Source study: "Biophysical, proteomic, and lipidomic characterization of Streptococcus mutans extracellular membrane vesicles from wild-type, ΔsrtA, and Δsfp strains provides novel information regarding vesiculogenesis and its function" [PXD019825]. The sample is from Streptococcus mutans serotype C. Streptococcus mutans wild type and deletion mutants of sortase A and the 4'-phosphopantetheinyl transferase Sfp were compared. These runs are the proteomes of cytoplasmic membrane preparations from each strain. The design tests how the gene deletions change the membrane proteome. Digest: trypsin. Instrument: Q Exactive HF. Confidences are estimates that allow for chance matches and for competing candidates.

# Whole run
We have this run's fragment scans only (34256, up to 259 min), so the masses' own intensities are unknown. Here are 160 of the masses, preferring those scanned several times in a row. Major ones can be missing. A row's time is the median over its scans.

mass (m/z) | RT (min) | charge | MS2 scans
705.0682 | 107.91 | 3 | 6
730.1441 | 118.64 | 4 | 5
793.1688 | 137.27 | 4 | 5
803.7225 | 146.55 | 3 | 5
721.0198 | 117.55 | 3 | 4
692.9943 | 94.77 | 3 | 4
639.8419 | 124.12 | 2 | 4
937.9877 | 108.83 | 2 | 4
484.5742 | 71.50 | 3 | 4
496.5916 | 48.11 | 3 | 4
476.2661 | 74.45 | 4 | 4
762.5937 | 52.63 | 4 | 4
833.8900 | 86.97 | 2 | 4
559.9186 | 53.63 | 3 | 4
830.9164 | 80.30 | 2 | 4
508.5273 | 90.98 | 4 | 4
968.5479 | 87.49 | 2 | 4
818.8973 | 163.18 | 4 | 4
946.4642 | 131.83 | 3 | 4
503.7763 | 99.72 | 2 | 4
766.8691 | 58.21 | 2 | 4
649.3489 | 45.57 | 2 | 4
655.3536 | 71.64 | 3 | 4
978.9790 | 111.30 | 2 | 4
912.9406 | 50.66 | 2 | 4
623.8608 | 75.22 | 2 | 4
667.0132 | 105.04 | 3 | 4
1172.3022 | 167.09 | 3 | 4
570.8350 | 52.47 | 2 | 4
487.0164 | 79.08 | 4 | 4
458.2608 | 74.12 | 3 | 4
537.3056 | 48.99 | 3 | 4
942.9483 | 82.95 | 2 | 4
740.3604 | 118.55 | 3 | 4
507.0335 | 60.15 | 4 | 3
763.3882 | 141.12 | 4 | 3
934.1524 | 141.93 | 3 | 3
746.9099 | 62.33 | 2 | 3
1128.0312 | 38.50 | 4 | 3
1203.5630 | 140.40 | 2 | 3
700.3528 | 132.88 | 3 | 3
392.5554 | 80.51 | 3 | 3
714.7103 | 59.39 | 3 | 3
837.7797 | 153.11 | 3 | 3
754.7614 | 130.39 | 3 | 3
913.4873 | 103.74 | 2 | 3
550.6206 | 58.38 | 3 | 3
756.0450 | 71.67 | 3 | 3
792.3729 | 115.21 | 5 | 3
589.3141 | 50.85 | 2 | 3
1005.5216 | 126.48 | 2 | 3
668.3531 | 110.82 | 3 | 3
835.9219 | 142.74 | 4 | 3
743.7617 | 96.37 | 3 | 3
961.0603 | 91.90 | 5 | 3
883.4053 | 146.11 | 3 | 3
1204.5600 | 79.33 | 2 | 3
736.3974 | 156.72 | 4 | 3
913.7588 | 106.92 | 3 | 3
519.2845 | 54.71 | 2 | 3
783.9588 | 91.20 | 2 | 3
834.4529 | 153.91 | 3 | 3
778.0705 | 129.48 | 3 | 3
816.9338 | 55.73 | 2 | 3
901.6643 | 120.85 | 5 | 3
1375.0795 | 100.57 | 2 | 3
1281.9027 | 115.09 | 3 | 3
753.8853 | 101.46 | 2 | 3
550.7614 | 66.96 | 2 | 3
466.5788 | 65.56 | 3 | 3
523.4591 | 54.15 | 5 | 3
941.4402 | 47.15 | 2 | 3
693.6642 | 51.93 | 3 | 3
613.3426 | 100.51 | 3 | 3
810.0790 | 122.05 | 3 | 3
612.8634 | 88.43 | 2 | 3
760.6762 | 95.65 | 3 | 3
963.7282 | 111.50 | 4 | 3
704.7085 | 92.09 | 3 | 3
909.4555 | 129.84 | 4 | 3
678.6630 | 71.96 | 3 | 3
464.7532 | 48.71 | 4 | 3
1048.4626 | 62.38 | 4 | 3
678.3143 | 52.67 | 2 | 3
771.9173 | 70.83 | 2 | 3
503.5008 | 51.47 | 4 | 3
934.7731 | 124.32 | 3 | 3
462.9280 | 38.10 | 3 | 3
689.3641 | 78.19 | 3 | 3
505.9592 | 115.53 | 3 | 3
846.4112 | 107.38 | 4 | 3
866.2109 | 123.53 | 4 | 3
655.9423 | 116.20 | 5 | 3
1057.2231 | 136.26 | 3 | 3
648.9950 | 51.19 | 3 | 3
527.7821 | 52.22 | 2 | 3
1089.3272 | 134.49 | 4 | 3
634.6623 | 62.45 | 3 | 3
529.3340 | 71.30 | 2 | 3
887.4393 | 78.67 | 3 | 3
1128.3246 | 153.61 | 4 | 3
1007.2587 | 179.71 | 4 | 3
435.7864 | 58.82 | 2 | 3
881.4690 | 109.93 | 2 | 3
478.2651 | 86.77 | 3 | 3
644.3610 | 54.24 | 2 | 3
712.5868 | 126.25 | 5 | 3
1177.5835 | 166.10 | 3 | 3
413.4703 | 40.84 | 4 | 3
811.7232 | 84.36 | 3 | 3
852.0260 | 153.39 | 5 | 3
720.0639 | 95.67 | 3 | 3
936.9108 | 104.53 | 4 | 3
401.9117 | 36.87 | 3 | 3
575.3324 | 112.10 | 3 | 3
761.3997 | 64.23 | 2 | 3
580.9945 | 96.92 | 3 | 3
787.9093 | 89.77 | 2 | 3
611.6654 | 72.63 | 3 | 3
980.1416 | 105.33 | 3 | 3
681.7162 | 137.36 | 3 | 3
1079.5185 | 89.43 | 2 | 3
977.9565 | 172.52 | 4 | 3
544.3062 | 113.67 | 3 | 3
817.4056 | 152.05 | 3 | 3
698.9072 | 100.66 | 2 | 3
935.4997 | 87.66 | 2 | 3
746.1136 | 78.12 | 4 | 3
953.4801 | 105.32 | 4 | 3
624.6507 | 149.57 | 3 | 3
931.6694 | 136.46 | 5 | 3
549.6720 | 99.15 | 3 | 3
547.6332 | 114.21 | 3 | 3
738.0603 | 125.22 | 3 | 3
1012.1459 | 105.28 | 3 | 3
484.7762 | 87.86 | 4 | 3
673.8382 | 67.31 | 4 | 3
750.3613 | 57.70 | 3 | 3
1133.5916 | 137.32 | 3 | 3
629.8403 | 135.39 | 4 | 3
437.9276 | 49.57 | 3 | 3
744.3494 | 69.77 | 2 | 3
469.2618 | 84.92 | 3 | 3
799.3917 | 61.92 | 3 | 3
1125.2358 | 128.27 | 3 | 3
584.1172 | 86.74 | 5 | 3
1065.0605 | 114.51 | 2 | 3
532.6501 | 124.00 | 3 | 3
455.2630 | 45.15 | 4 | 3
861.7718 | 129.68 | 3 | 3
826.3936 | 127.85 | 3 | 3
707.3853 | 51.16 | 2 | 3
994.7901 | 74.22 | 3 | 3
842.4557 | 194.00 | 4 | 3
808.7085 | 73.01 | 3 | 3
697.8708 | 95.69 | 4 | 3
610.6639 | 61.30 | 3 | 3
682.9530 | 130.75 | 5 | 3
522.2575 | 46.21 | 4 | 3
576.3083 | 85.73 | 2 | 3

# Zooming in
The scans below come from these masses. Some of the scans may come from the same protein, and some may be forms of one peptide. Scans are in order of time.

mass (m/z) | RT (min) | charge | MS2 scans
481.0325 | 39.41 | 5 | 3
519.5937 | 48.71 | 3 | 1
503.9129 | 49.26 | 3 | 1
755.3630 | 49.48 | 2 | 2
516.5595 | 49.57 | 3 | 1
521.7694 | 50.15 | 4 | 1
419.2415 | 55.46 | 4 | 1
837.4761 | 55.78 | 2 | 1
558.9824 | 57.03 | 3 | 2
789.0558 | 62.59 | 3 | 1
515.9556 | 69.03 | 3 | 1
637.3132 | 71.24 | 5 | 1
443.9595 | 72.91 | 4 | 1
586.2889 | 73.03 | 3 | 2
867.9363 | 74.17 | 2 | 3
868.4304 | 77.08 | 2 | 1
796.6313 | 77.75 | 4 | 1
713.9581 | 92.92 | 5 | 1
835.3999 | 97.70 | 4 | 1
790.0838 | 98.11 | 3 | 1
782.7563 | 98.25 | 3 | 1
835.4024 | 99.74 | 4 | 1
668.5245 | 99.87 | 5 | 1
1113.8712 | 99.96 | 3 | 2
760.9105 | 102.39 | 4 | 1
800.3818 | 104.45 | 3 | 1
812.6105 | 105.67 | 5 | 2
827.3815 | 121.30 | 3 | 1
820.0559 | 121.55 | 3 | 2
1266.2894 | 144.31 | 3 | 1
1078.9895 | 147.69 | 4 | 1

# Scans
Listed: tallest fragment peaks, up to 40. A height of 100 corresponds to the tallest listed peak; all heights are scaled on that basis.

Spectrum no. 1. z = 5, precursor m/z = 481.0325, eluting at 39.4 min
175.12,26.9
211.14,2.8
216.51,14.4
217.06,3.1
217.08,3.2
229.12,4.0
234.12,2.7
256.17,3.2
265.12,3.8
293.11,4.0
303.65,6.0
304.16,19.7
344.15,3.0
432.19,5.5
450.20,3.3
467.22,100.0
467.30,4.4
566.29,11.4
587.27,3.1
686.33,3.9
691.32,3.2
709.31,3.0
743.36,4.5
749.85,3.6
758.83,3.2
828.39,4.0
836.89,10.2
Peak identities:
| m/z | ion |
|---|---|
| 175.12 | y1 |
| 304.16 | y2 |
| 467.22 | y3 |
| 234.12 | y3(2+) |
| 566.29 | y4 |
| 256.17 | b3 |
| 743.36 | b7 |
| 450.20 | y3-17 |
| 229.12 | internal VE |
| 265.12 | internal EY-28 |
| 293.11 | internal EY |
| 344.15 | internal VED |
Assignment: GVVEDKDTKNHFATEYVYER selected as M+1
Confidence in the match: very likely

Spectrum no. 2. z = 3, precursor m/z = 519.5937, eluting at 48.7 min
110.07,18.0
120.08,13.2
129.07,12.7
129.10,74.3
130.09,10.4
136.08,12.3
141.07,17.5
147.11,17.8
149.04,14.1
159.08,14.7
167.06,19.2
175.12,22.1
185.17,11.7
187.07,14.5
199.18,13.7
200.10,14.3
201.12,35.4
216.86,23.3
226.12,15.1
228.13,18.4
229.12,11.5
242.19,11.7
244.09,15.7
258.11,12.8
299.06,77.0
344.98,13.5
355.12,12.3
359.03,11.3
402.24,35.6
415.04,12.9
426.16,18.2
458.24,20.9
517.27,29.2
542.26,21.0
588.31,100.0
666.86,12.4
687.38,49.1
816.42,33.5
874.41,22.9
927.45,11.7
Peak identities:
| m/z | ion |
|---|---|
| 175.12 | y1 |
| 402.24 | y3 |
| 517.27 | y4 |
| 588.31 | y5 |
| 687.38 | y6 |
| 816.42 | y7 |
| 228.13 | b2 |
| 542.26 | b6 |
| 927.45 | y8-17 |
| 200.10 | internal GAA |
| 244.09 | internal GEG |
| 258.11 | internal EGA |
Assignment: VQGEGAAQEVADNIR
Confidence in the match: near certain

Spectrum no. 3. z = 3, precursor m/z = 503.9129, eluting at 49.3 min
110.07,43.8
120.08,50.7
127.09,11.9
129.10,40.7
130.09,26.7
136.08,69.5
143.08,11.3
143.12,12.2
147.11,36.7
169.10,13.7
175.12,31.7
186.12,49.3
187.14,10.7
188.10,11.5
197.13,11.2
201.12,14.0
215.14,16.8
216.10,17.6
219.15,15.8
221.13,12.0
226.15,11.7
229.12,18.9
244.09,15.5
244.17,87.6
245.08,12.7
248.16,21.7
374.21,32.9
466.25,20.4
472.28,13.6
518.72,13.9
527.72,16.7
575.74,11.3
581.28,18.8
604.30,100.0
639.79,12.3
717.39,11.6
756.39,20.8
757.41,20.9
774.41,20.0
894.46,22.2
Peak identities:
| m/z | ion |
|---|---|
| 175.12 | y1 |
| 374.21 | y3 |
| 604.30 | y5 |
| 717.39 | y6 |
| 774.41 | y7 |
| 216.10 | b2 |
| 756.39 | y7-18 |
| 188.10 | a2 |
| 136.08 | imm Y |
Assignment: NTIDEYGLTEQAR
Confidence in the match: near certain

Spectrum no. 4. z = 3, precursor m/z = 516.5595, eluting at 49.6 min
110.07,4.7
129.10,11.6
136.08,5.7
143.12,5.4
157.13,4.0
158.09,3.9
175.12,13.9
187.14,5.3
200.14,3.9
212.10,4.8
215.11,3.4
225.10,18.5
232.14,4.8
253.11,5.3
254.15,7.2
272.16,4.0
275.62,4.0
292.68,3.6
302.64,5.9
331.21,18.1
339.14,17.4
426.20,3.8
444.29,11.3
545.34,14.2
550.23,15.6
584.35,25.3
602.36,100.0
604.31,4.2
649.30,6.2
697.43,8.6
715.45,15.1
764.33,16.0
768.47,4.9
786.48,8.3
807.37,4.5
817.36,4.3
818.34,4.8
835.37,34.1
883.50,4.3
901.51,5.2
Peak identities:
| m/z | ion |
|---|---|
| 175.12 | y1 |
| 604.31 | y5 |
| 158.09 | y1-17 |
| 426.20 | b4-18 |
| 136.08 | imm Y |
Assignment: NTIDEYGLTEQAR plus a potassium ion in place of a proton (+37.956 Da), site not determined
Confidence in the match: toss-up

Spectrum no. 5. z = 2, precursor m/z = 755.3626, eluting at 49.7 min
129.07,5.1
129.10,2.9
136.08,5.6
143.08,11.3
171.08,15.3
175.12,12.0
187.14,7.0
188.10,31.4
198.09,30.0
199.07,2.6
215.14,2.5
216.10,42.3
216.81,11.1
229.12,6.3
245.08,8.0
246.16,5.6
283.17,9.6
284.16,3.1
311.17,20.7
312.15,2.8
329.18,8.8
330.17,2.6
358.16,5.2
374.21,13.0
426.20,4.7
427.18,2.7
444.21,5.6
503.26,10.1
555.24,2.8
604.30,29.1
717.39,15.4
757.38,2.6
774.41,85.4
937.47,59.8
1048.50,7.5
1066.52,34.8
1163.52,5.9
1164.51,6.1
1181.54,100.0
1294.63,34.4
The same neutral mass as scan 3, at another charge and at about the same time. Shared peaks include that scan's b2, y1, y3, y5, y6 and y7.
Peak identities:
| m/z | ion |
|---|---|
| 175.12 | y1 |
| 246.16 | y2 |
| 374.21 | y3 |
| 503.26 | y4 |
| 604.30 | y5 |
| 717.39 | y6 |
| 774.41 | y7 |
| 937.47 | y8 |
| 1066.52 | y9 |
| 1181.54 | y10 |
| 1294.63 | y11 |
| 216.10 | b2 |
| 329.18 | b3 |
| 444.21 | b4 |
| 757.38 | y7-17 |
| 1048.50 | y9-18 |
| 1163.52 | y10-18 |
| 1164.51 | y10-17 |
| 198.09 | b2-18 |
| 199.07 | b2-17 |
| 311.17 | b3-18 |
| 312.15 | b3-17 |
| 426.20 | b4-18 |
| 427.18 | b4-17 |
| 555.24 | b5-18 |
| 188.10 | a2 |
| 187.14 | internal TI-28 |
| 215.14 | internal TI |
| 229.12 | internal ID |
| 245.08 | internal DE |
| 330.17 | internal TID |
| 358.16 | internal IDE |
| 136.08 | imm Y |
Assignment: NTIDEYGLTEQAR
Confidence in the match: near certain

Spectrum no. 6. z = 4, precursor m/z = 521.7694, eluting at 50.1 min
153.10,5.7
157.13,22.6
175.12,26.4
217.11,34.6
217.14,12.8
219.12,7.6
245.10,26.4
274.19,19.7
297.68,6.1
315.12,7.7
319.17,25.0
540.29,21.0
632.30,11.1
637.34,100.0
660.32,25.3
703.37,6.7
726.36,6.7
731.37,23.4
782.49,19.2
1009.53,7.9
Peak identities: no ion series assigned
Assignment: no peptide assigned

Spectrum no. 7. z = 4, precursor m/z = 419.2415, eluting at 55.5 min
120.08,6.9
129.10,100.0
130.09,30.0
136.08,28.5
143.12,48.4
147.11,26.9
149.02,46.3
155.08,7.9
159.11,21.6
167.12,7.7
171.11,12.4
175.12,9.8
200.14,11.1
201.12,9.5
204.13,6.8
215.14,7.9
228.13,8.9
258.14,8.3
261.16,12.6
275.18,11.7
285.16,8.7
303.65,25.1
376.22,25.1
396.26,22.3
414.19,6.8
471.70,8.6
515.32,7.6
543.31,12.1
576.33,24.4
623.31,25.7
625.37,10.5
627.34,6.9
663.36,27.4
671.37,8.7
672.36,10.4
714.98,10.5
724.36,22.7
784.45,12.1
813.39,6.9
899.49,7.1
Peak identities:
| m/z | ion |
|---|---|
| 147.11 | y1 |
| 275.18 | y2 |
| 376.22 | y3 |
| 576.33 | y5 |
| 663.36 | y6 |
| 543.31 | b5 |
| 671.37 | b7 |
| 784.45 | b8 |
| 129.10 | y1-18 |
| 130.09 | y1-17 |
| 258.14 | y2-17 |
| 672.36 | y13-18(2+) |
| 396.26 | b4-18 |
| 285.16 | internal GIN |
Assignment: KIATEAGINLSSLTQK
Confidence in the match: near certain

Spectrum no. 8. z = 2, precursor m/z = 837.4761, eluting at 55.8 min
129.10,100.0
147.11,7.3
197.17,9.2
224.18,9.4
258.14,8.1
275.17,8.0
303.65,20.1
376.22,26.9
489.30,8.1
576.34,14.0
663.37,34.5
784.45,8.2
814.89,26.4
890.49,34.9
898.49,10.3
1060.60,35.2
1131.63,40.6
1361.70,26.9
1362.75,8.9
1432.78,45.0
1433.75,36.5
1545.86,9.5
The same neutral mass as scan 7, in a different charge state and at about the same time. The peaks in common include that scan's b8, y1, y2, y3, y5 and y6.
Peak identities:
| m/z | ion |
|---|---|
| 147.11 | y1 |
| 275.17 | y2 |
| 376.22 | y3 |
| 489.30 | y4 |
| 576.34 | y5 |
| 663.37 | y6 |
| 890.49 | y8 |
| 1060.60 | y10 |
| 1131.63 | y11 |
| 1361.70 | y13 |
| 1432.78 | y14 |
| 1545.86 | y15 |
| 784.45 | b8 |
| 898.49 | b9 |
| 129.10 | y1-18 |
| 258.14 | y2-17 |
| 224.18 | b2-18 |
Assignment: KIATEAGINLSSLTQK
Confidence in the match: near certain

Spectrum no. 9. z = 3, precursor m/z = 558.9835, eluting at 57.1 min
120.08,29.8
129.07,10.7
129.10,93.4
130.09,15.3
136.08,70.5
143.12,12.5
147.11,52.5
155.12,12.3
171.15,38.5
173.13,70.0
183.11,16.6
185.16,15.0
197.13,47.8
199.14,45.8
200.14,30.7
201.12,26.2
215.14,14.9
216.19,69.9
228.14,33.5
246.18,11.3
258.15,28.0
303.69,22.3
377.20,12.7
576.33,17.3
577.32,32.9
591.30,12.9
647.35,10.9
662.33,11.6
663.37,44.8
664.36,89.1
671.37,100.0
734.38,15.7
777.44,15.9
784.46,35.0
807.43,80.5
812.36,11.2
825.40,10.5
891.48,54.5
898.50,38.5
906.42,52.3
Against scan 8, this peptide measures about 0.99 Da heavier. Recurring here: that scan's b8, b9 and y1. Shifted by that mass: scan 8's y3 to 377.20, y5 to 577.32, y6 to 664.36, y8 to 891.48.
Peak identities:
| m/z | ion |
|---|---|
| 147.11 | y1 |
| 377.20 | y3 |
| 577.32 | y5 |
| 664.36 | y6 |
| 777.44 | y7 |
| 891.48 | y8 |
| 671.37 | b7 |
| 784.46 | b8 |
| 898.50 | b9 |
| 129.10 | y1-18 |
| 130.09 | y1-17 |
| 258.15 | y2-18 |
Assignment: KIATEAGINLSSLTQ(+0.98)K
Confidence in the match: very likely

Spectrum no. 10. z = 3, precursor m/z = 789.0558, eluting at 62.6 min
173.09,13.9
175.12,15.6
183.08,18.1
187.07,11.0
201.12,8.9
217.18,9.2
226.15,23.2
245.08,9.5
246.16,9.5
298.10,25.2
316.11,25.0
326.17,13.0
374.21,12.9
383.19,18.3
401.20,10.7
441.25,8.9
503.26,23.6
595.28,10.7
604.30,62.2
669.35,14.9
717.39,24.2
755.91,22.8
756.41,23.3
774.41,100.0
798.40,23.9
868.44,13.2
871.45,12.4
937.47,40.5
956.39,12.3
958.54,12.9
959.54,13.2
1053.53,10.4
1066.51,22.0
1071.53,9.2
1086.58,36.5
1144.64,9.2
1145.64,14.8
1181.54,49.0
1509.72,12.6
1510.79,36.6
Relative to scan 3, the neutral mass is about 855.43 Da heavier. The peaks in common include that scan's y1, y3, y5, y6 and y7. Moved by the same mass: scan 3's b2 to 1071.53 (b10 here).
Peak identities:
| m/z | ion |
|---|---|
| 175.12 | y1 |
| 246.16 | y2 |
| 374.21 | y3 |
| 503.26 | y4 |
| 604.30 | y5 |
| 717.39 | y6 |
| 774.41 | y7 |
| 937.47 | y8 |
| 1066.51 | y9 |
| 1181.54 | y10 |
| 1509.72 | y13 |
| 316.11 | b3 |
| 1071.53 | b10 |
| 183.08 | b2-18 |
| 298.10 | b3-18 |
| 1053.53 | b10-18 |
| 173.09 | a2 |
| 187.07 | internal AD |
| 226.15 | internal PK |
| 245.08 | internal DE |
| 401.20 | internal ADIT |
| 441.25 | internal TPKN |
| 669.35 | internal PKNTID |
Assignment: EADITTPKNTIDEYGLTEQAR
Confidence in the match: near certain

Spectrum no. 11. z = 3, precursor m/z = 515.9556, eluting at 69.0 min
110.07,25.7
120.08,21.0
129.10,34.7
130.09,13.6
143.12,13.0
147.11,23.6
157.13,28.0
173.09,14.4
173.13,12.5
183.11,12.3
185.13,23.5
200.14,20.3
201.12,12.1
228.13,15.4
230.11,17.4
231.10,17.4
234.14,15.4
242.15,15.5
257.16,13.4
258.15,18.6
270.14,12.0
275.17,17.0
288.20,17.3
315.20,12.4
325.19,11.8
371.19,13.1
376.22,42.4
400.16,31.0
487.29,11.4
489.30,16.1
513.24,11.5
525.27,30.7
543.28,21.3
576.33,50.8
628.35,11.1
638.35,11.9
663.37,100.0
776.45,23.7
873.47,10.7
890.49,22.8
Relative to scan 7, the neutral mass is about 128.09 Da lighter. The peaks in common include scan 7's y1, y2, y3, y5 and y6. Moved by the same mass: that scan's b7 to 543.28 (b6 here).
Peak identities:
| m/z | ion |
|---|---|
| 147.11 | y1 |
| 275.17 | y2 |
| 376.22 | y3 |
| 489.30 | y4 |
| 576.33 | y5 |
| 663.37 | y6 |
| 776.45 | y7 |
| 890.49 | y8 |
| 185.13 | b2 |
| 543.28 | b6 |
| 129.10 | y1-18 |
| 130.09 | y1-17 |
| 257.16 | y2-18 |
| 258.15 | y2-17 |
| 873.47 | y8-17 |
| 525.27 | b6-18 |
| 638.35 | b7-18 |
| 157.13 | a2 |
| 173.09 | internal AT |
| 173.13 | internal LS-28 |
| 183.11 | internal LS-18 |
| 200.14 | internal IN-28 |
| 201.12 | internal LS |
| 228.13 | internal IN |
| 230.11 | internal TQ |
| 231.10 | internal TE |
| 242.15 | internal AGI |
| 371.19 | internal EAGI |
Assignment: IATEAGINLSSLTQK
Confidence in the match: near certain

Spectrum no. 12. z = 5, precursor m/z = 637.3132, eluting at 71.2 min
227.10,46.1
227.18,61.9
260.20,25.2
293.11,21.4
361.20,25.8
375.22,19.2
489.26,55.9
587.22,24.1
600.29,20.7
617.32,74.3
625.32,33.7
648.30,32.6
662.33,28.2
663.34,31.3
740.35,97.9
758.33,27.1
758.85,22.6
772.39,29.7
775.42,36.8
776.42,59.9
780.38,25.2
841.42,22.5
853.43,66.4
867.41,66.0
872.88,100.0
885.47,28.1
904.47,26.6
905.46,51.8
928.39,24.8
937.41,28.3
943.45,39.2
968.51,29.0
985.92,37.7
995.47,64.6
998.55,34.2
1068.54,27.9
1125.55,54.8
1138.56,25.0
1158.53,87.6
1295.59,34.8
Peak identities:
| m/z | ion |
|---|---|
| 361.20 | y2 |
| 489.26 | y3 |
| 617.32 | y4 |
| 780.38 | y5 |
| 867.41 | y6 |
| 995.47 | y7 |
| 1158.53 | y8 |
| 1295.59 | y9 |
| 648.30 | y9(2+) |
| 872.88 | y14(2+) |
| 937.41 | y15(2+) |
| 985.92 | y16(2+) |
| 227.18 | b2 |
| 998.55 | b9 |
| 600.29 | y4-17 |
| 928.39 | y15-18(2+) |
| 227.10 | internal PE |
Assignment: ILSVENDKVLTPEGGDGYHYQSYQQWR
Confidence in the match: very likely
Probably mixed in: FGYELDATDLK, charge 2, m/z 636.31; its peaks: y2 260.20, y3 375.22, y6 662.33, y7 775.42, y8 904.47

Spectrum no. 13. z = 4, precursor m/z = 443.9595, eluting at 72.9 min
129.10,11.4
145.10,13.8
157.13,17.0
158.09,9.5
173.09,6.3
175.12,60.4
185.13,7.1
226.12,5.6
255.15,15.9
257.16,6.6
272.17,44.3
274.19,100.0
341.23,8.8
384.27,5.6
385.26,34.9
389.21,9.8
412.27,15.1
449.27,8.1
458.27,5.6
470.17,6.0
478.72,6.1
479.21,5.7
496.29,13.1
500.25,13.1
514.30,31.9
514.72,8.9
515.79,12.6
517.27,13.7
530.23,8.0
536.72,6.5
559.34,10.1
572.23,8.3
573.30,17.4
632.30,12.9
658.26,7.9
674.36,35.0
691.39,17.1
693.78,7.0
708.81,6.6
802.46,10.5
Peak identities:
| m/z | ion |
|---|---|
| 175.12 | y1 |
| 274.19 | y2 |
| 389.21 | y3 |
| 517.27 | y4 |
| 632.30 | y5 |
| 708.81 | y12(2+) |
| 185.13 | b2 |
| 158.09 | y1-17 |
| 257.16 | y2-17 |
| 500.25 | y4-17 |
| 157.13 | a2 |
Assignment: LATATVNLGFDDQDVR, carrying a calcium ion in place of two protons (+37.947 Da) at an undetermined site
Confidence in the match: toss-up

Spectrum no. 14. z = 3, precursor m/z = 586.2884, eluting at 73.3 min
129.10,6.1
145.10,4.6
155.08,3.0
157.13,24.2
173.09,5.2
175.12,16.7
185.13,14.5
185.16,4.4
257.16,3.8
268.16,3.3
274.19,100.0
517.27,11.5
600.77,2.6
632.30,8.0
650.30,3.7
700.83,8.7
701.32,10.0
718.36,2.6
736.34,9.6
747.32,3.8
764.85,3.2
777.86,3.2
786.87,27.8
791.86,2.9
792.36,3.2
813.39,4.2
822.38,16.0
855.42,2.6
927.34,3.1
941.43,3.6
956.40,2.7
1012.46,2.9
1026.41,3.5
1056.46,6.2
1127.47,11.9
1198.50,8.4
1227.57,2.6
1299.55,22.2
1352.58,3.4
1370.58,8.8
Peak identities:
| m/z | ion |
|---|---|
| 175.12 | y1 |
| 274.19 | y2 |
| 517.27 | y4 |
| 632.30 | y5 |
| 600.77 | y10(2+) |
| 650.30 | y11(2+) |
| 700.83 | y12(2+) |
| 736.34 | y13(2+) |
| 786.87 | y14(2+) |
| 822.38 | y15(2+) |
| 185.13 | b2 |
| 257.16 | y2-17 |
| 777.86 | y14-18(2+) |
| 813.39 | y15-18(2+) |
| 268.16 | b3-18 |
| 157.13 | a2 |
| 145.10 | internal AT-28 |
| 155.08 | internal AT-18 |
| 173.09 | internal AT |
| 701.32 | y12(2+) iso1 |
Assignment: LATATVNLGFDDQDVR + a sodium ion in place of a proton (+21.982 Da) (site open)
Confidence in the match: very likely

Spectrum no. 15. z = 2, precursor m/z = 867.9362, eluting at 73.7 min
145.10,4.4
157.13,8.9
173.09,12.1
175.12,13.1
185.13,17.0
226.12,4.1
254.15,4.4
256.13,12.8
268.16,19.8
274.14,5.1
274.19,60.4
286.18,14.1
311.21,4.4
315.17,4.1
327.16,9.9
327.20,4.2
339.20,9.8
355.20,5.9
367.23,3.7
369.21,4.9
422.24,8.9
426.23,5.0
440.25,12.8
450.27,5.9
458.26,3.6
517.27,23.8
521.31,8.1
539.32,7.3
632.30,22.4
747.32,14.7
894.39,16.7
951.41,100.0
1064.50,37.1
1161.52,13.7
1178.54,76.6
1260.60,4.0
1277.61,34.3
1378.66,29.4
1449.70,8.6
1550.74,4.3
Compared with scan 14, this peptide measures about 21.99 Da lighter. Shared peaks include that scan's b2, y1, y2, y4 and y5.
Peak identities:
| m/z | ion |
|---|---|
| 175.12 | y1 |
| 274.19 | y2 |
| 517.27 | y4 |
| 632.30 | y5 |
| 747.32 | y6 |
| 894.39 | y7 |
| 951.41 | y8 |
| 1064.50 | y9 |
| 1178.54 | y10 |
| 1277.61 | y11 |
| 1378.66 | y12 |
| 1449.70 | y13 |
| 1550.74 | y14 |
| 185.13 | b2 |
| 286.18 | b3 |
| 458.26 | b5 |
| 1161.52 | y10-17 |
| 268.16 | b3-18 |
| 339.20 | b4-18 |
| 440.25 | b5-18 |
| 539.32 | b6-18 |
| 157.13 | a2 |
| 145.10 | internal AT-28 |
| 173.09 | internal AT |
| 256.13 | internal TAT-18 |
| 274.14 | internal TAT |
| 315.17 | internal TVN |
| 327.20 | internal VNL |
Assignment: LATATVNLGFDDQDVR
Confidence in the match: near certain

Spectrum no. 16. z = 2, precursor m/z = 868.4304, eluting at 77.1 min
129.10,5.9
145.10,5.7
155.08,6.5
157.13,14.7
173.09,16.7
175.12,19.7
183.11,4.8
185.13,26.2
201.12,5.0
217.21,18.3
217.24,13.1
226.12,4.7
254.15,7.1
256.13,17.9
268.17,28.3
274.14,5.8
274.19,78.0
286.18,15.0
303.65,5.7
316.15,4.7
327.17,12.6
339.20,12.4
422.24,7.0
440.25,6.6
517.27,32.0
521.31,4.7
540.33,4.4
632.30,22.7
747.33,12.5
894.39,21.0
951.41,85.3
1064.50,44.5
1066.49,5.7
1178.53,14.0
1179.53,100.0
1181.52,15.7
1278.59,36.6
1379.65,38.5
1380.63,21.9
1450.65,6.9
Compared with scan 15, this peptide measures about 0.99 Da heavier. Shared peaks include scan 15's y1, y2, y4, y5, y6, y7, y8 and y9. Moved by the same mass: that scan's y10 to 1179.53, y11 to 1278.59, y12 to 1379.65.
Peak identities:
| m/z | ion |
|---|---|
| 175.12 | y1 |
| 274.19 | y2 |
| 517.27 | y4 |
| 632.30 | y5 |
| 747.33 | y6 |
| 894.39 | y7 |
| 951.41 | y8 |
| 1064.50 | y9 |
| 1179.53 | y10 |
| 1278.59 | y11 |
| 1379.65 | y12 |
| 185.13 | b2 |
| 286.18 | b3 |
| 268.17 | b3-18 |
| 339.20 | b4-18 |
| 440.25 | b5-18 |
| 157.13 | a2 |
| 145.10 | internal AT-28 |
| 155.08 | internal AT-18 |
| 173.09 | internal AT |
| 183.11 | internal TV-18 |
| 201.12 | internal TV |
| 256.13 | internal TAT-18 |
| 274.14 | internal TAT |
| 316.15 | internal TVN(+0.98) |
Assignment: LATATVN(+0.98)LGFDDQDVR
Confidence in the match: near certain

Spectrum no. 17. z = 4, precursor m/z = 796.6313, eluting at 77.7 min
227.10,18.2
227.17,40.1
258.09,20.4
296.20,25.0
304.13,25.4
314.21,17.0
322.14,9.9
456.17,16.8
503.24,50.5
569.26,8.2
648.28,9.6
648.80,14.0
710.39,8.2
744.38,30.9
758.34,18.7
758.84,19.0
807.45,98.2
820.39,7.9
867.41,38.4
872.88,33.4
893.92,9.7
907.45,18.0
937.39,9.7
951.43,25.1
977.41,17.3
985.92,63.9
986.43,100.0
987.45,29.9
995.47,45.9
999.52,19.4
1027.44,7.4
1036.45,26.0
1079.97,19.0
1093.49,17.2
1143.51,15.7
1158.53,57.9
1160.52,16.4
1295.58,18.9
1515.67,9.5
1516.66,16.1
Against scan 12, the neutral mass is about 0.97 Da heavier. Recurring here: scan 12's b2, y6, y7, y8, y9, y14(2+), y15(2+) and y16(2+). Shifted by that mass: that scan's b9 to 999.52.
Peak identities:
| m/z | ion |
|---|---|
| 867.41 | y6 |
| 995.47 | y7 |
| 1158.53 | y8 |
| 1295.58 | y9 |
| 1515.67 | y11 |
| 758.34 | y11(2+) |
| 872.88 | y14(2+) |
| 937.39 | y15(2+) |
| 985.92 | y16(2+) |
| 1036.45 | y17(2+) |
| 227.17 | b2 |
| 314.21 | b3 |
| 999.52 | b9 |
| 977.41 | y16-17(2+) |
| 1027.44 | y17-18(2+) |
| 296.20 | b3-18 |
| 227.10 | internal PE |
| 456.17 | internal PEGGD |
| 758.84 | y11(2+) iso1 |
| 986.43 | y16(2+) iso1 |
Assignment: ILSVEN(+0.98)DKVLTPEGGDGYHYQSYQQWR
Confidence in the match: likely
Could also be: ILSVENDKVLTPEGGDGYHYQSYQQWR selected as M+1 [long shot]

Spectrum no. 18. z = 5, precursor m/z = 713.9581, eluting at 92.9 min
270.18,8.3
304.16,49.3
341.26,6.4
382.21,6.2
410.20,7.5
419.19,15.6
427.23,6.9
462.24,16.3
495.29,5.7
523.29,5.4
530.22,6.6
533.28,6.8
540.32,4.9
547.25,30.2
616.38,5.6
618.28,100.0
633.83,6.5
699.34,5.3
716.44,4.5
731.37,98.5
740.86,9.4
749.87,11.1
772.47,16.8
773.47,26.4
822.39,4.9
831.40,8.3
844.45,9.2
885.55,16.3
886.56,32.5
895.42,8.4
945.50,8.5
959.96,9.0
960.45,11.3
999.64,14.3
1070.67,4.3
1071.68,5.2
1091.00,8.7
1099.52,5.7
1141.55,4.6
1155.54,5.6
Peak identities:
| m/z | ion |
|---|---|
| 304.16 | y2 |
| 419.19 | y3 |
| 547.25 | y4 |
| 618.28 | y5 |
| 731.37 | y6 |
| 844.45 | y7 |
| 945.50 | y8 |
| 341.26 | b3 |
| 633.83 | b12(2+) |
| 699.34 | b13(2+) |
| 749.87 | b14(2+) |
| 831.40 | b15(2+) |
| 895.42 | b16(2+) |
| 959.96 | b17(2+) |
| 1091.00 | b19(2+) |
| 530.22 | y4-17 |
| 1141.55 | y19-18(2+) |
| 740.86 | b14-18(2+) |
| 822.39 | b15-18(2+) |
Assignment: VKLTSDAQTGHQMTYQEFDKIAQTLIAQDER
Confidence in the match: near certain
Probably mixed in: LGANAILGVSIAVAR, charge 2, m/z 712.93; its peaks: b5 427.23, b6 540.32, y8 772.47, y9 885.55

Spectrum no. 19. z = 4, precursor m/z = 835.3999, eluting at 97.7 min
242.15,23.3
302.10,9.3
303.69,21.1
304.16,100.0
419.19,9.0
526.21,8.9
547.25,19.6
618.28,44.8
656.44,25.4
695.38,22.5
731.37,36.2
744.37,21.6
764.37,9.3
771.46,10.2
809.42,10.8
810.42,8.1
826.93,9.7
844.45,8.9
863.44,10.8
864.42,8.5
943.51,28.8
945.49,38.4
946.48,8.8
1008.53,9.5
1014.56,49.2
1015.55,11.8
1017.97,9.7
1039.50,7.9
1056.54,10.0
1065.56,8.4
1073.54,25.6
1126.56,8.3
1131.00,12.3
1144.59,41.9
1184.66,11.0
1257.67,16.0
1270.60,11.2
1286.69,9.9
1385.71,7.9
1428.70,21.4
Against scan 18, this peptide measures about 227.18 Da lighter. The peaks in common include that scan's y2, y3, y4, y5, y6, y7 and y8.
Peak identities:
| m/z | ion |
|---|---|
| 304.16 | y2 |
| 419.19 | y3 |
| 547.25 | y4 |
| 618.28 | y5 |
| 731.37 | y6 |
| 844.45 | y7 |
| 945.49 | y8 |
| 1073.54 | y9 |
| 1144.59 | y10 |
| 1257.67 | y11 |
| 1039.50 | b10 |
| 1056.54 | y9-17 |
Assignment: LTSDAQTGHQMTYQEFDKIAQTLIAQDER
Confidence in the match: very likely

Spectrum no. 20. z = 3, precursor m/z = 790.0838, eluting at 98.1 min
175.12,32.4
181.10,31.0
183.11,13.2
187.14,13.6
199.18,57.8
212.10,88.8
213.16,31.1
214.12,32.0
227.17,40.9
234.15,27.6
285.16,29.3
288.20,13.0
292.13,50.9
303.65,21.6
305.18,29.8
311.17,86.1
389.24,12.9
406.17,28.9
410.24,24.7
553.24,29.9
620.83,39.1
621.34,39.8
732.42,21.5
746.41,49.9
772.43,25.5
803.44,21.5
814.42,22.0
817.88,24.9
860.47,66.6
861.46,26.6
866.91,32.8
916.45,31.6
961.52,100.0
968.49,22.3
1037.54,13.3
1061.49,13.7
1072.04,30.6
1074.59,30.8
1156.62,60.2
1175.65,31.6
Peak identities:
| m/z | ion |
|---|---|
| 234.15 | y2 |
| 305.18 | y3 |
| 968.49 | y9 |
| 866.91 | y17(2+) |
| 916.45 | y18(2+) |
| 227.17 | b2 |
| 199.18 | a2 |
Assignment: ILPNVVVATGADDISYSNVIASK with a sodium ion in place of a proton (+21.982 Da); the site is not settled
Confidence in the match: toss-up

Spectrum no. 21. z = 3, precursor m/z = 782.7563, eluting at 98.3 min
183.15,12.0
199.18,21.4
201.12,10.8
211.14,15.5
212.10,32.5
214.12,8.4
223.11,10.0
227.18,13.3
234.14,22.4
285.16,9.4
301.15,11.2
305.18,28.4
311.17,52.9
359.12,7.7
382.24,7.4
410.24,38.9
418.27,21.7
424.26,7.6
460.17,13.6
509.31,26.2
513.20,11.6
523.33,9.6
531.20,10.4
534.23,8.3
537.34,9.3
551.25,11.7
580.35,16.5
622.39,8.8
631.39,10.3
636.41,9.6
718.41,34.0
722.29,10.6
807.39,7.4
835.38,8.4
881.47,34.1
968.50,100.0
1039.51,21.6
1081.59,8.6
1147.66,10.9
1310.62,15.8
Peak identities:
| m/z | ion |
|---|---|
| 234.14 | y2 |
| 305.18 | y3 |
| 418.27 | y4 |
| 718.41 | y7 |
| 881.47 | y8 |
| 968.50 | y9 |
| 1081.59 | y10 |
| 227.18 | b2 |
| 537.34 | b5 |
| 636.41 | b6 |
| 201.12 | y4-17(2+) |
| 199.18 | a2 |
| 183.15 | internal LP-28 |
| 211.14 | internal LP |
| 212.10 | internal PN |
| 214.12 | internal NV |
| 301.15 | internal SNV |
| 311.17 | internal PNV |
| 359.12 | internal GADD |
| 410.24 | internal PNVV |
| 424.26 | internal LPNV |
| 509.31 | internal PNVVV |
| 580.35 | internal PNVVVA |
Assignment: ILPNVVVATGADDISYSNVIASK
Confidence in the match: near certain

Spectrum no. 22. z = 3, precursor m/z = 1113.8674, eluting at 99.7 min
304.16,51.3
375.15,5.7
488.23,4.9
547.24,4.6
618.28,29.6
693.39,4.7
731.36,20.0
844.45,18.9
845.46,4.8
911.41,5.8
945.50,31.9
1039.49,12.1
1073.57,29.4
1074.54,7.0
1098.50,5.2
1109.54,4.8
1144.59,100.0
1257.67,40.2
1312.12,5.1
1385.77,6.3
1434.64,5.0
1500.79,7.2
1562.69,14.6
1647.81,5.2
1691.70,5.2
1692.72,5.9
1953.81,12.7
Relative to scan 19, this peptide measures about 1.01 Da heavier. Recurring here: scan 19's y2, y4, y5, y6, y7, y8, y10 and y11.
Peak identities:
| m/z | ion |
|---|---|
| 304.16 | y2 |
| 547.24 | y4 |
| 618.28 | y5 |
| 731.36 | y6 |
| 844.45 | y7 |
| 945.50 | y8 |
| 1073.57 | y9 |
| 1144.59 | y10 |
| 1257.67 | y11 |
| 1385.77 | y12 |
| 693.39 | y12(2+) |
| 1500.79 | y13 |
| 1312.12 | y22(2+) |
| 488.23 | b5 |
| 911.41 | b9 |
| 1039.49 | b10 |
| 1434.64 | b13 |
| 1692.72 | b15 |
| 1098.50 | b19(2+) |
| 375.15 | internal TSDA |
Assignment: LTSDAQTGHQMTYQ(+0.98)EFDKIAQTLIAQDER
Confidence in the match: toss-up
Could also be: LTSDAQTGHQMTYQEFDKIAQTLIAQDER selected as M+1 [long shot]

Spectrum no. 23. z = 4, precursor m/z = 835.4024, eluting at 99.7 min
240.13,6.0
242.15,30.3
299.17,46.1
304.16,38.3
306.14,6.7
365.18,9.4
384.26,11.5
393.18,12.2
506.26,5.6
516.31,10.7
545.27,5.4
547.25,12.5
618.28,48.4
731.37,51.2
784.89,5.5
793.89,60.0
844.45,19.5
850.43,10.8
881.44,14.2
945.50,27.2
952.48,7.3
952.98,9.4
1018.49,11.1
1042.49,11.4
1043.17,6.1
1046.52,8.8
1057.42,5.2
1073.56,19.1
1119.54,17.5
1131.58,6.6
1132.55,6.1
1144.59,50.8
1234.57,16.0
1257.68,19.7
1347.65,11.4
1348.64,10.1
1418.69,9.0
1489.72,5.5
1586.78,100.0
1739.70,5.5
Same precursor as scan 19, but 2 min later. Shared peaks include that scan's y4, y5, y6, y7, y8, y9, y10 and y11.
Peak identities:
| m/z | ion |
|---|---|
| 304.16 | y2 |
| 547.25 | y4 |
| 618.28 | y5 |
| 731.37 | y6 |
| 844.45 | y7 |
| 945.50 | y8 |
| 1073.56 | y9 |
| 1144.59 | y10 |
| 1257.68 | y11 |
| 952.98 | y16(2+) |
| 393.18 | internal TYQ |
Assignment: LTSDAQTGHQMTYQEFDKIAQTLIAQDER
Confidence in the match: very likely
Probably mixed in: IQGISTGFIPAALDTHSYDEVIR, charge 3, m/z 835.10; its peaks: b2 242.15, b3 299.17, y4 516.31, y7 881.44, y8 1018.49, y9 1119.54, y10 1234.57, y11 1347.65, y12 1418.69, y13 1489.72, y14 1586.78

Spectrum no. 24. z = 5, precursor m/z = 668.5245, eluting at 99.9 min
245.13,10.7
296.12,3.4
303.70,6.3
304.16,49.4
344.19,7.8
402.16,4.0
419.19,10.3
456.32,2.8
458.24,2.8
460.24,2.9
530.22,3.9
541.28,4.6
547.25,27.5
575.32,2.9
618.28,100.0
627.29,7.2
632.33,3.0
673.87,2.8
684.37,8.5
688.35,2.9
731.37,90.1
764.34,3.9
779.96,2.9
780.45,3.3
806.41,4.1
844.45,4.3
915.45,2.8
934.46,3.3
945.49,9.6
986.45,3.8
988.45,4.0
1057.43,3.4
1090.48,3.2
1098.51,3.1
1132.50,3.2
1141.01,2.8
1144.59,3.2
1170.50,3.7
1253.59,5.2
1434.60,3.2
The same neutral mass as scan 23, in a different charge state and at about the same time. The peaks in common include scan 23's y2, y4, y5, y6, y7, y8 and y10.
Peak identities:
| m/z | ion |
|---|---|
| 304.16 | y2 |
| 419.19 | y3 |
| 547.25 | y4 |
| 618.28 | y5 |
| 731.37 | y6 |
| 844.45 | y7 |
| 945.49 | y8 |
| 1144.59 | y10 |
| 1170.50 | b11 |
| 402.16 | y3-17 |
| 530.22 | y4-17 |
| 627.29 | b12-18(2+) |
Assignment: LTSDAQTGHQMTYQEFDKIAQTLIAQDER
Confidence in the match: very likely

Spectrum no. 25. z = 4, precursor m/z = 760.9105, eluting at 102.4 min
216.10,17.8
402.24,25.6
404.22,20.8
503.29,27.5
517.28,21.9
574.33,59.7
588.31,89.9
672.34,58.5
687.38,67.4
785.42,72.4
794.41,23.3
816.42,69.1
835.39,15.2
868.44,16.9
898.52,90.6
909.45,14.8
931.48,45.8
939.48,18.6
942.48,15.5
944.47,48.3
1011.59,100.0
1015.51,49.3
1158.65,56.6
Compared with scan 2, this peptide measures about 1483.85 Da heavier. Shared peaks include that scan's y3, y4, y5, y6 and y7.
Peak identities:
| m/z | ion |
|---|---|
| 402.24 | y3 |
| 517.28 | y4 |
| 588.31 | y5 |
| 687.38 | y6 |
| 816.42 | y7 |
| 944.47 | y8 |
| 1015.51 | y9 |
| 672.34 | b6 |
| 785.42 | b7 |
| 898.52 | b8 |
| 1011.59 | b9 |
| 1158.65 | b10 |
Assignment: RFPGVDILLFPTKVQGEGAAQEVADNIR
Confidence in the match: very likely

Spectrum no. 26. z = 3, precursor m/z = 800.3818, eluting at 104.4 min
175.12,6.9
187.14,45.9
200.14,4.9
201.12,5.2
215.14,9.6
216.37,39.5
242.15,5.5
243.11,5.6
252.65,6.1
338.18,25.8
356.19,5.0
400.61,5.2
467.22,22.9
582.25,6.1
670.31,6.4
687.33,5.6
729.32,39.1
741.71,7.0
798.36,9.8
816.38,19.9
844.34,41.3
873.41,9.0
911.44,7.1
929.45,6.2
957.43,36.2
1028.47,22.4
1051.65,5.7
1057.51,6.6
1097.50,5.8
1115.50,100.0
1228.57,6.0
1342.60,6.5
Peak identities:
| m/z | ion |
|---|---|
| 175.12 | y1 |
| 338.18 | y2 |
| 467.22 | y3 |
| 582.25 | y4 |
| 729.32 | y5 |
| 844.34 | y6 |
| 957.43 | y7 |
| 1028.47 | y8 |
| 1115.50 | y9 |
| 1228.57 | y10 |
| 215.14 | b2 |
| 687.33 | b7 |
| 816.38 | b8 |
| 929.45 | b9 |
| 1057.51 | b10 |
| 1097.50 | y9-18 |
| 670.31 | b7-17 |
| 798.36 | b8-18 |
| 911.44 | b9-18 |
| 187.14 | a2 |
| 201.12 | internal IS |
| 242.15 | internal IQ |
| 243.11 | internal QN |
| 356.19 | internal IQN |
Assignment: TLGSDNVEIQNISALDFDEYR
Confidence in the match: near certain

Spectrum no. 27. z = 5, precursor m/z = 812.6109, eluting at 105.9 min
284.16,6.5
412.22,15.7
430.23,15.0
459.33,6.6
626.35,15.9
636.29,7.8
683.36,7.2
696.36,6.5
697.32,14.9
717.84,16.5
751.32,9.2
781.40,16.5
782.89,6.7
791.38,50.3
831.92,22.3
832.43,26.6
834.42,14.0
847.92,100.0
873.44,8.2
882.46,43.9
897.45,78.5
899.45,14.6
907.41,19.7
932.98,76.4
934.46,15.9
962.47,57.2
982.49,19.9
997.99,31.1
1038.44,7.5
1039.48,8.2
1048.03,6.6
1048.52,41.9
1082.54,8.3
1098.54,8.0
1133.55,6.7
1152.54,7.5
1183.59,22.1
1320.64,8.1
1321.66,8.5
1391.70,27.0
Peak identities: no ion series assigned
Assignment: none found

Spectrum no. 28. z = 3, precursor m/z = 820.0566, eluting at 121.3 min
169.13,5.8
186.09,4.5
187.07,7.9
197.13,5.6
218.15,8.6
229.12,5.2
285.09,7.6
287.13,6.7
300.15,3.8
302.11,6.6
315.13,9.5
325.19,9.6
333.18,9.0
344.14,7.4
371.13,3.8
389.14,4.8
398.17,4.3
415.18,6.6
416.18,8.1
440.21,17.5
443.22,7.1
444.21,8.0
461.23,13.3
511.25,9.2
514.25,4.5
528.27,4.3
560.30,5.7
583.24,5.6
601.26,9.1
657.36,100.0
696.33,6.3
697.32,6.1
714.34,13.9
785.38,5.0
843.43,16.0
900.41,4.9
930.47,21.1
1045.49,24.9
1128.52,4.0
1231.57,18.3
Peak identities:
| m/z | ion |
|---|---|
| 218.15 | y2 |
| 333.18 | y3 |
| 461.23 | y4 |
| 560.30 | y5 |
| 657.36 | y6 |
| 843.43 | y7 |
| 930.47 | y8 |
| 1045.49 | y9 |
| 1231.57 | y10 |
| 187.07 | b2 |
| 315.13 | b3 |
| 416.18 | b4 |
| 601.26 | b6 |
| 714.34 | b7 |
| 785.38 | b8 |
| 900.41 | b9 |
| 1128.52 | b11 |
| 443.22 | y4-18 |
| 444.21 | y4-17 |
| 398.17 | b4-18 |
| 583.24 | b6-18 |
| 696.33 | b7-18 |
| 287.13 | a3 |
| 169.13 | internal PV-28 |
| 186.09 | internal GQ |
| 197.13 | internal PV |
| 229.12 | internal DL |
| 300.15 | internal IAD |
| 302.11 | internal WD |
| 325.19 | internal PVQ |
| 344.14 | internal DLD |
| 389.14 | internal WDS |
| 415.18 | internal ADLD |
| 440.21 | internal PVQD |
| 511.25 | internal PVQDA |
Assignment: DAQTGQIADLDVWDSWPVQDAK
Confidence in the match: near certain

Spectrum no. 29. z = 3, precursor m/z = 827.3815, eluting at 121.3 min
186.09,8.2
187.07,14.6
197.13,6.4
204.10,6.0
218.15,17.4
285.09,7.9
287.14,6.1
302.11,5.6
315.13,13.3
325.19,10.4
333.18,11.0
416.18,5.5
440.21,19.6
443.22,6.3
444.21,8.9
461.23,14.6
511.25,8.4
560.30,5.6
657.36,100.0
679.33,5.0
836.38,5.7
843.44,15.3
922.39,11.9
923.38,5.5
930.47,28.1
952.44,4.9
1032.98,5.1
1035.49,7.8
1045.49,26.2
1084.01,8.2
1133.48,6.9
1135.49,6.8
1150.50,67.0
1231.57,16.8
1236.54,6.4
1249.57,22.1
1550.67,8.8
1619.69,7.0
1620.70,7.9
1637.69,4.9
Against scan 28, the neutral mass is about 21.97 Da heavier. The peaks in common include that scan's y3, y4, y5, y6, y7, y8, y9 and y10. Shifted by that mass: scan 28's b9 to 922.39, b11 to 1150.50.
Peak identities:
| m/z | ion |
|---|---|
| 218.15 | y2 |
| 333.18 | y3 |
| 461.23 | y4 |
| 560.30 | y5 |
| 657.36 | y6 |
| 843.44 | y7 |
| 930.47 | y8 |
| 1045.49 | y9 |
| 1231.57 | y10 |
| 1032.98 | y18(2+) |
| 187.07 | b2 |
| 315.13 | b3 |
| 416.18 | b4 |
| 922.39 | b9 |
| 1150.50 | b11 |
| 1249.57 | b12 |
| 1550.67 | b14 |
| 1637.69 | b15 |
| 443.22 | y4-18 |
| 444.21 | y4-17 |
| 1133.48 | b11-17 |
| 1619.69 | b15-18 |
| 287.14 | a3 |
| 186.09 | internal GQ |
| 197.13 | internal PV |
| 302.11 | internal WD |
| 325.19 | internal PVQ |
| 440.21 | internal PVQD |
| 511.25 | internal PVQDA |
| 1620.70 | b15-18 iso1 |
Assignment: DAQTGQIADLDVWDSWPVQDAK with a sodium ion in place of a proton (+21.982 Da) (unlocalised)
Confidence in the match: very likely

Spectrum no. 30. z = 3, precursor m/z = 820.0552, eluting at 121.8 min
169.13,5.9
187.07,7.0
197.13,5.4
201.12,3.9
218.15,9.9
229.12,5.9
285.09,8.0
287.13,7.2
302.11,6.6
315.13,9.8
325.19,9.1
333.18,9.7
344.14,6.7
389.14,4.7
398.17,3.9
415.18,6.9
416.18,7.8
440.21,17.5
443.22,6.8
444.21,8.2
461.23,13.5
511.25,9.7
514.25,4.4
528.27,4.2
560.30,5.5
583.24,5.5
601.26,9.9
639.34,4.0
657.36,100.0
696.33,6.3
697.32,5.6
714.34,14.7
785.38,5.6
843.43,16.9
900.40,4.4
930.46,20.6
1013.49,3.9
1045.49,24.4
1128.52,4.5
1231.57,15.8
The same precursor as scan 28. Recurring here: scan 28's y3, y4, y5, y6, y7, y8, y9 and y10.
Peak identities:
| m/z | ion |
|---|---|
| 218.15 | y2 |
| 333.18 | y3 |
| 461.23 | y4 |
| 560.30 | y5 |
| 657.36 | y6 |
| 843.43 | y7 |
| 930.46 | y8 |
| 1045.49 | y9 |
| 1231.57 | y10 |
| 187.07 | b2 |
| 315.13 | b3 |
| 416.18 | b4 |
| 601.26 | b6 |
| 714.34 | b7 |
| 785.38 | b8 |
| 900.40 | b9 |
| 1013.49 | b10 |
| 1128.52 | b11 |
| 201.12 | y2-17 |
| 443.22 | y4-18 |
| 444.21 | y4-17 |
| 639.34 | y6-18 |
| 398.17 | b4-18 |
| 583.24 | b6-18 |
| 696.33 | b7-18 |
| 287.13 | a3 |
| 169.13 | internal PV-28 |
| 197.13 | internal PV |
| 229.12 | internal DL |
| 302.11 | internal WD |
| 325.19 | internal PVQ |
| 344.14 | internal DLD |
| 389.14 | internal WDS |
| 415.18 | internal ADLD |
| 440.21 | internal PVQD |
| 511.25 | internal PVQDA |
Assignment: DAQTGQIADLDVWDSWPVQDAK
Confidence in the match: near certain

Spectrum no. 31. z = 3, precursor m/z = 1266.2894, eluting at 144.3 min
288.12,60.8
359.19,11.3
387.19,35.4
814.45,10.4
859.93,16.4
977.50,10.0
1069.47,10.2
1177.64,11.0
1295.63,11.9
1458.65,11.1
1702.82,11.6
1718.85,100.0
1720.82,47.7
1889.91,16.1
Peak identities:
| m/z | ion |
|---|---|
| 1177.64 | y9 |
| 1718.85 | y14 |
| 859.93 | y14(2+) |
| 288.12 | b3 |
| 387.19 | b4 |
| 1889.91 | b17-18 |
| 359.19 | a4 |
Assignment: TGEVINWN(+0.98)GYQLVVAMMGIPNTNDNHIYLLYNK selected as M+1
Confidence in the match: toss-up
Could also be: TGEVIN(+0.98)WNGYQLVVAMMGIPNTNDNHIYLLYNK selected as M+1 [long shot]; TGEVINWNGYQLVVAMMGIPNTNDNHIYLLYNK selected as M+2 [long shot]

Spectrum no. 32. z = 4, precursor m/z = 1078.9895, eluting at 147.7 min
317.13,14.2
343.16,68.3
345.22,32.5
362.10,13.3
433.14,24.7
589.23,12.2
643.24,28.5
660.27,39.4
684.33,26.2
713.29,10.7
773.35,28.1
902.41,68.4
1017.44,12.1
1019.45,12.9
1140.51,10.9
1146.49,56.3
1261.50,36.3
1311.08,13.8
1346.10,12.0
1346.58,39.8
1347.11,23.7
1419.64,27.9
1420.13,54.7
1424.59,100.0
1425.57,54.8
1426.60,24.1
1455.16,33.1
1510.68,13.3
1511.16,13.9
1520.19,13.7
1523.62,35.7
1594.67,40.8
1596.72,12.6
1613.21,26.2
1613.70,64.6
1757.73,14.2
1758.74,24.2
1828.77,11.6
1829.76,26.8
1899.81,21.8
Peak identities:
| m/z | ion |
|---|---|
| 345.22 | y3 |
| 684.33 | y6 |
| 902.41 | y8 |
| 1017.44 | y9 |
| 1146.49 | y10 |
| 1261.50 | y11 |
| 1424.59 | y12 |
| 1523.62 | y13 |
| 1594.67 | y14 |
| 1757.73 | y15 |
| 1828.77 | y16 |
| 1899.81 | y17 |
| 1346.10 | y24(2+) |
| 1419.64 | y25(2+) |
| 1455.16 | y26(2+) |
| 1613.21 | y29(2+) |
| 343.16 | b3 |
| 589.23 | b5 |
| 660.27 | b6 |
| 773.35 | b7 |
| 1510.68 | y27-17(2+) |
| 643.24 | b6-17 |
| 317.13 | internal GMQ |
| 362.10 | internal DMD |
| 433.14 | internal DMDA |
| 1420.13 | y25(2+) iso1 |
| 1613.70 | y29(2+) iso1 |
| 1829.76 | y16 iso1 |
Assignment: NLDMDALGASVGMQAFANNIIEHAAYAVYDEDSMSHDVAR selected as M+1
Confidence in the match: likely
Could also be: NLDMDALGASVGMQAFAN(+0.98)NIIEHAAYAVYDEDSMSHDVAR [long shot]; NLDMDALGASVGMQAFANN(+0.98)IIEHAAYAVYDEDSMSHDVAR [long shot]

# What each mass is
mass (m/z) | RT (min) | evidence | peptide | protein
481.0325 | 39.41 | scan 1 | GVVEDKDTKNHFATEYVYER selected as M+1 | adhE
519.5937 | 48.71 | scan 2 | VQGEGAAQEVADNIR | xseA
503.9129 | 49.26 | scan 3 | NTIDEYGLTEQAR | ftf
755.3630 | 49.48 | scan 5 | NTIDEYGLTEQAR | ftf
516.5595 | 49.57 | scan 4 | NTIDEYGLTEQAR with a potassium ion in place of a proton (+37.956 Da); the site is not settled (only a guess) | ftf, if the peptide is right
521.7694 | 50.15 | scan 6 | not assigned | -
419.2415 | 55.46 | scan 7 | KIATEAGINLSSLTQK | ftf
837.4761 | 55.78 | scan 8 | KIATEAGINLSSLTQK | ftf
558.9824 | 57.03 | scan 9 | KIATEAGINLSSLTQ(+0.98)K | ftf
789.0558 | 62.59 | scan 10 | EADITTPKNTIDEYGLTEQAR | ftf
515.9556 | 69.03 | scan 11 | IATEAGINLSSLTQK | ftf
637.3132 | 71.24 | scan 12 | ILSVENDKVLTPEGGDGYHYQSYQQWR | ftf
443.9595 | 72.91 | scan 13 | LATATVNLGFDDQDVR, carrying a calcium ion in place of two protons (+37.947 Da) at an undetermined site (only a guess) | ftf, if the peptide is right
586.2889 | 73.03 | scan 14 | LATATVNLGFDDQDVR with a sodium ion in place of a proton (+21.982 Da); the site is not settled | ftf
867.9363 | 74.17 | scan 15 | LATATVNLGFDDQDVR | ftf
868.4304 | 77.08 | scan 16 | LATATVN(+0.98)LGFDDQDVR | ftf
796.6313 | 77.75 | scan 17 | ILSVEN(+0.98)DKVLTPEGGDGYHYQSYQQWR (uncertain) | ftf, if the peptide is right
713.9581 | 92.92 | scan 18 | VKLTSDAQTGHQMTYQEFDKIAQTLIAQDER | ftf
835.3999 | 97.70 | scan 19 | LTSDAQTGHQMTYQEFDKIAQTLIAQDER | ftf
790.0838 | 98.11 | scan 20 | ILPNVVVATGADDISYSNVIASK and a sodium ion in place of a proton (+21.982 Da), position not fixed by the fragments (only a guess) | Cyclic-di-AMP phosphodiesterase (A0AAX1K1C2), if the peptide is right
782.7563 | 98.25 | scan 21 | ILPNVVVATGADDISYSNVIASK | Cyclic-di-AMP phosphodiesterase (A0AAX1K1C2)
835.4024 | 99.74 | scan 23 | LTSDAQTGHQMTYQEFDKIAQTLIAQDER | ftf
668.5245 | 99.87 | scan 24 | LTSDAQTGHQMTYQEFDKIAQTLIAQDER | ftf
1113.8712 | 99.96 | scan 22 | LTSDAQTGHQMTYQ(+0.98)EFDKIAQTLIAQDER (uncertain) | ftf
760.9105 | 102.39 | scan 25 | RFPGVDILLFPTKVQGEGAAQEVADNIR | xseA
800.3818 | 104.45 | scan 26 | TLGSDNVEIQNISALDFDEYR | Cyclic-di-AMP phosphodiesterase (A0AAX1K1C2)
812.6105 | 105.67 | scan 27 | not assigned | -
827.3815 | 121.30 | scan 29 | DAQTGQIADLDVWDSWPVQDAK with a sodium ion in place of a proton (+21.982 Da) (unlocalised) | ftf
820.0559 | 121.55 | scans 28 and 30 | DAQTGQIADLDVWDSWPVQDAK | ftf
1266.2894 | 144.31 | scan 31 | TGEVINWN(+0.98)GYQLVVAMMGIPNTNDNHIYLLYNK selected as M+1 (only a guess) | ftf, if the peptide is right
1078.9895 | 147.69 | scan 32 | NLDMDALGASVGMQAFANNIIEHAAYAVYDEDSMSHDVAR selected as M+1 (modification uncertain) | Cyclic-di-AMP phosphodiesterase (A0AAX1K1C2)

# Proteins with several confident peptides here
- Scans 2 and 25: 2 peptides of Exodeoxyribonuclease 7 large subunit (xseA, Q8DVB5). These scans cover residues 159-186 of its 447 residues.
- Scans 3, 5, 7, 8, 9, 10, 11, 12, 14, 15, 16, 18, 19, 22, 23, 24, 28, 29 and 30: 9 peptides of Levansucrase (ftf, P11701). These scans cover residues 138-174, 182-212, 233-254 and 345-387 of its 795 residues. Scans 4, 13, 17 and 31 may belong here too.
- Scans 21, 26 and 32: 3 peptides of Cyclic-di-AMP phosphodiesterase (IGS65_007480, A0AAX1K1C2). These scans cover residues 348-387, 520-540 and 552-574 of its 657 residues. Scan 20 may belong here too.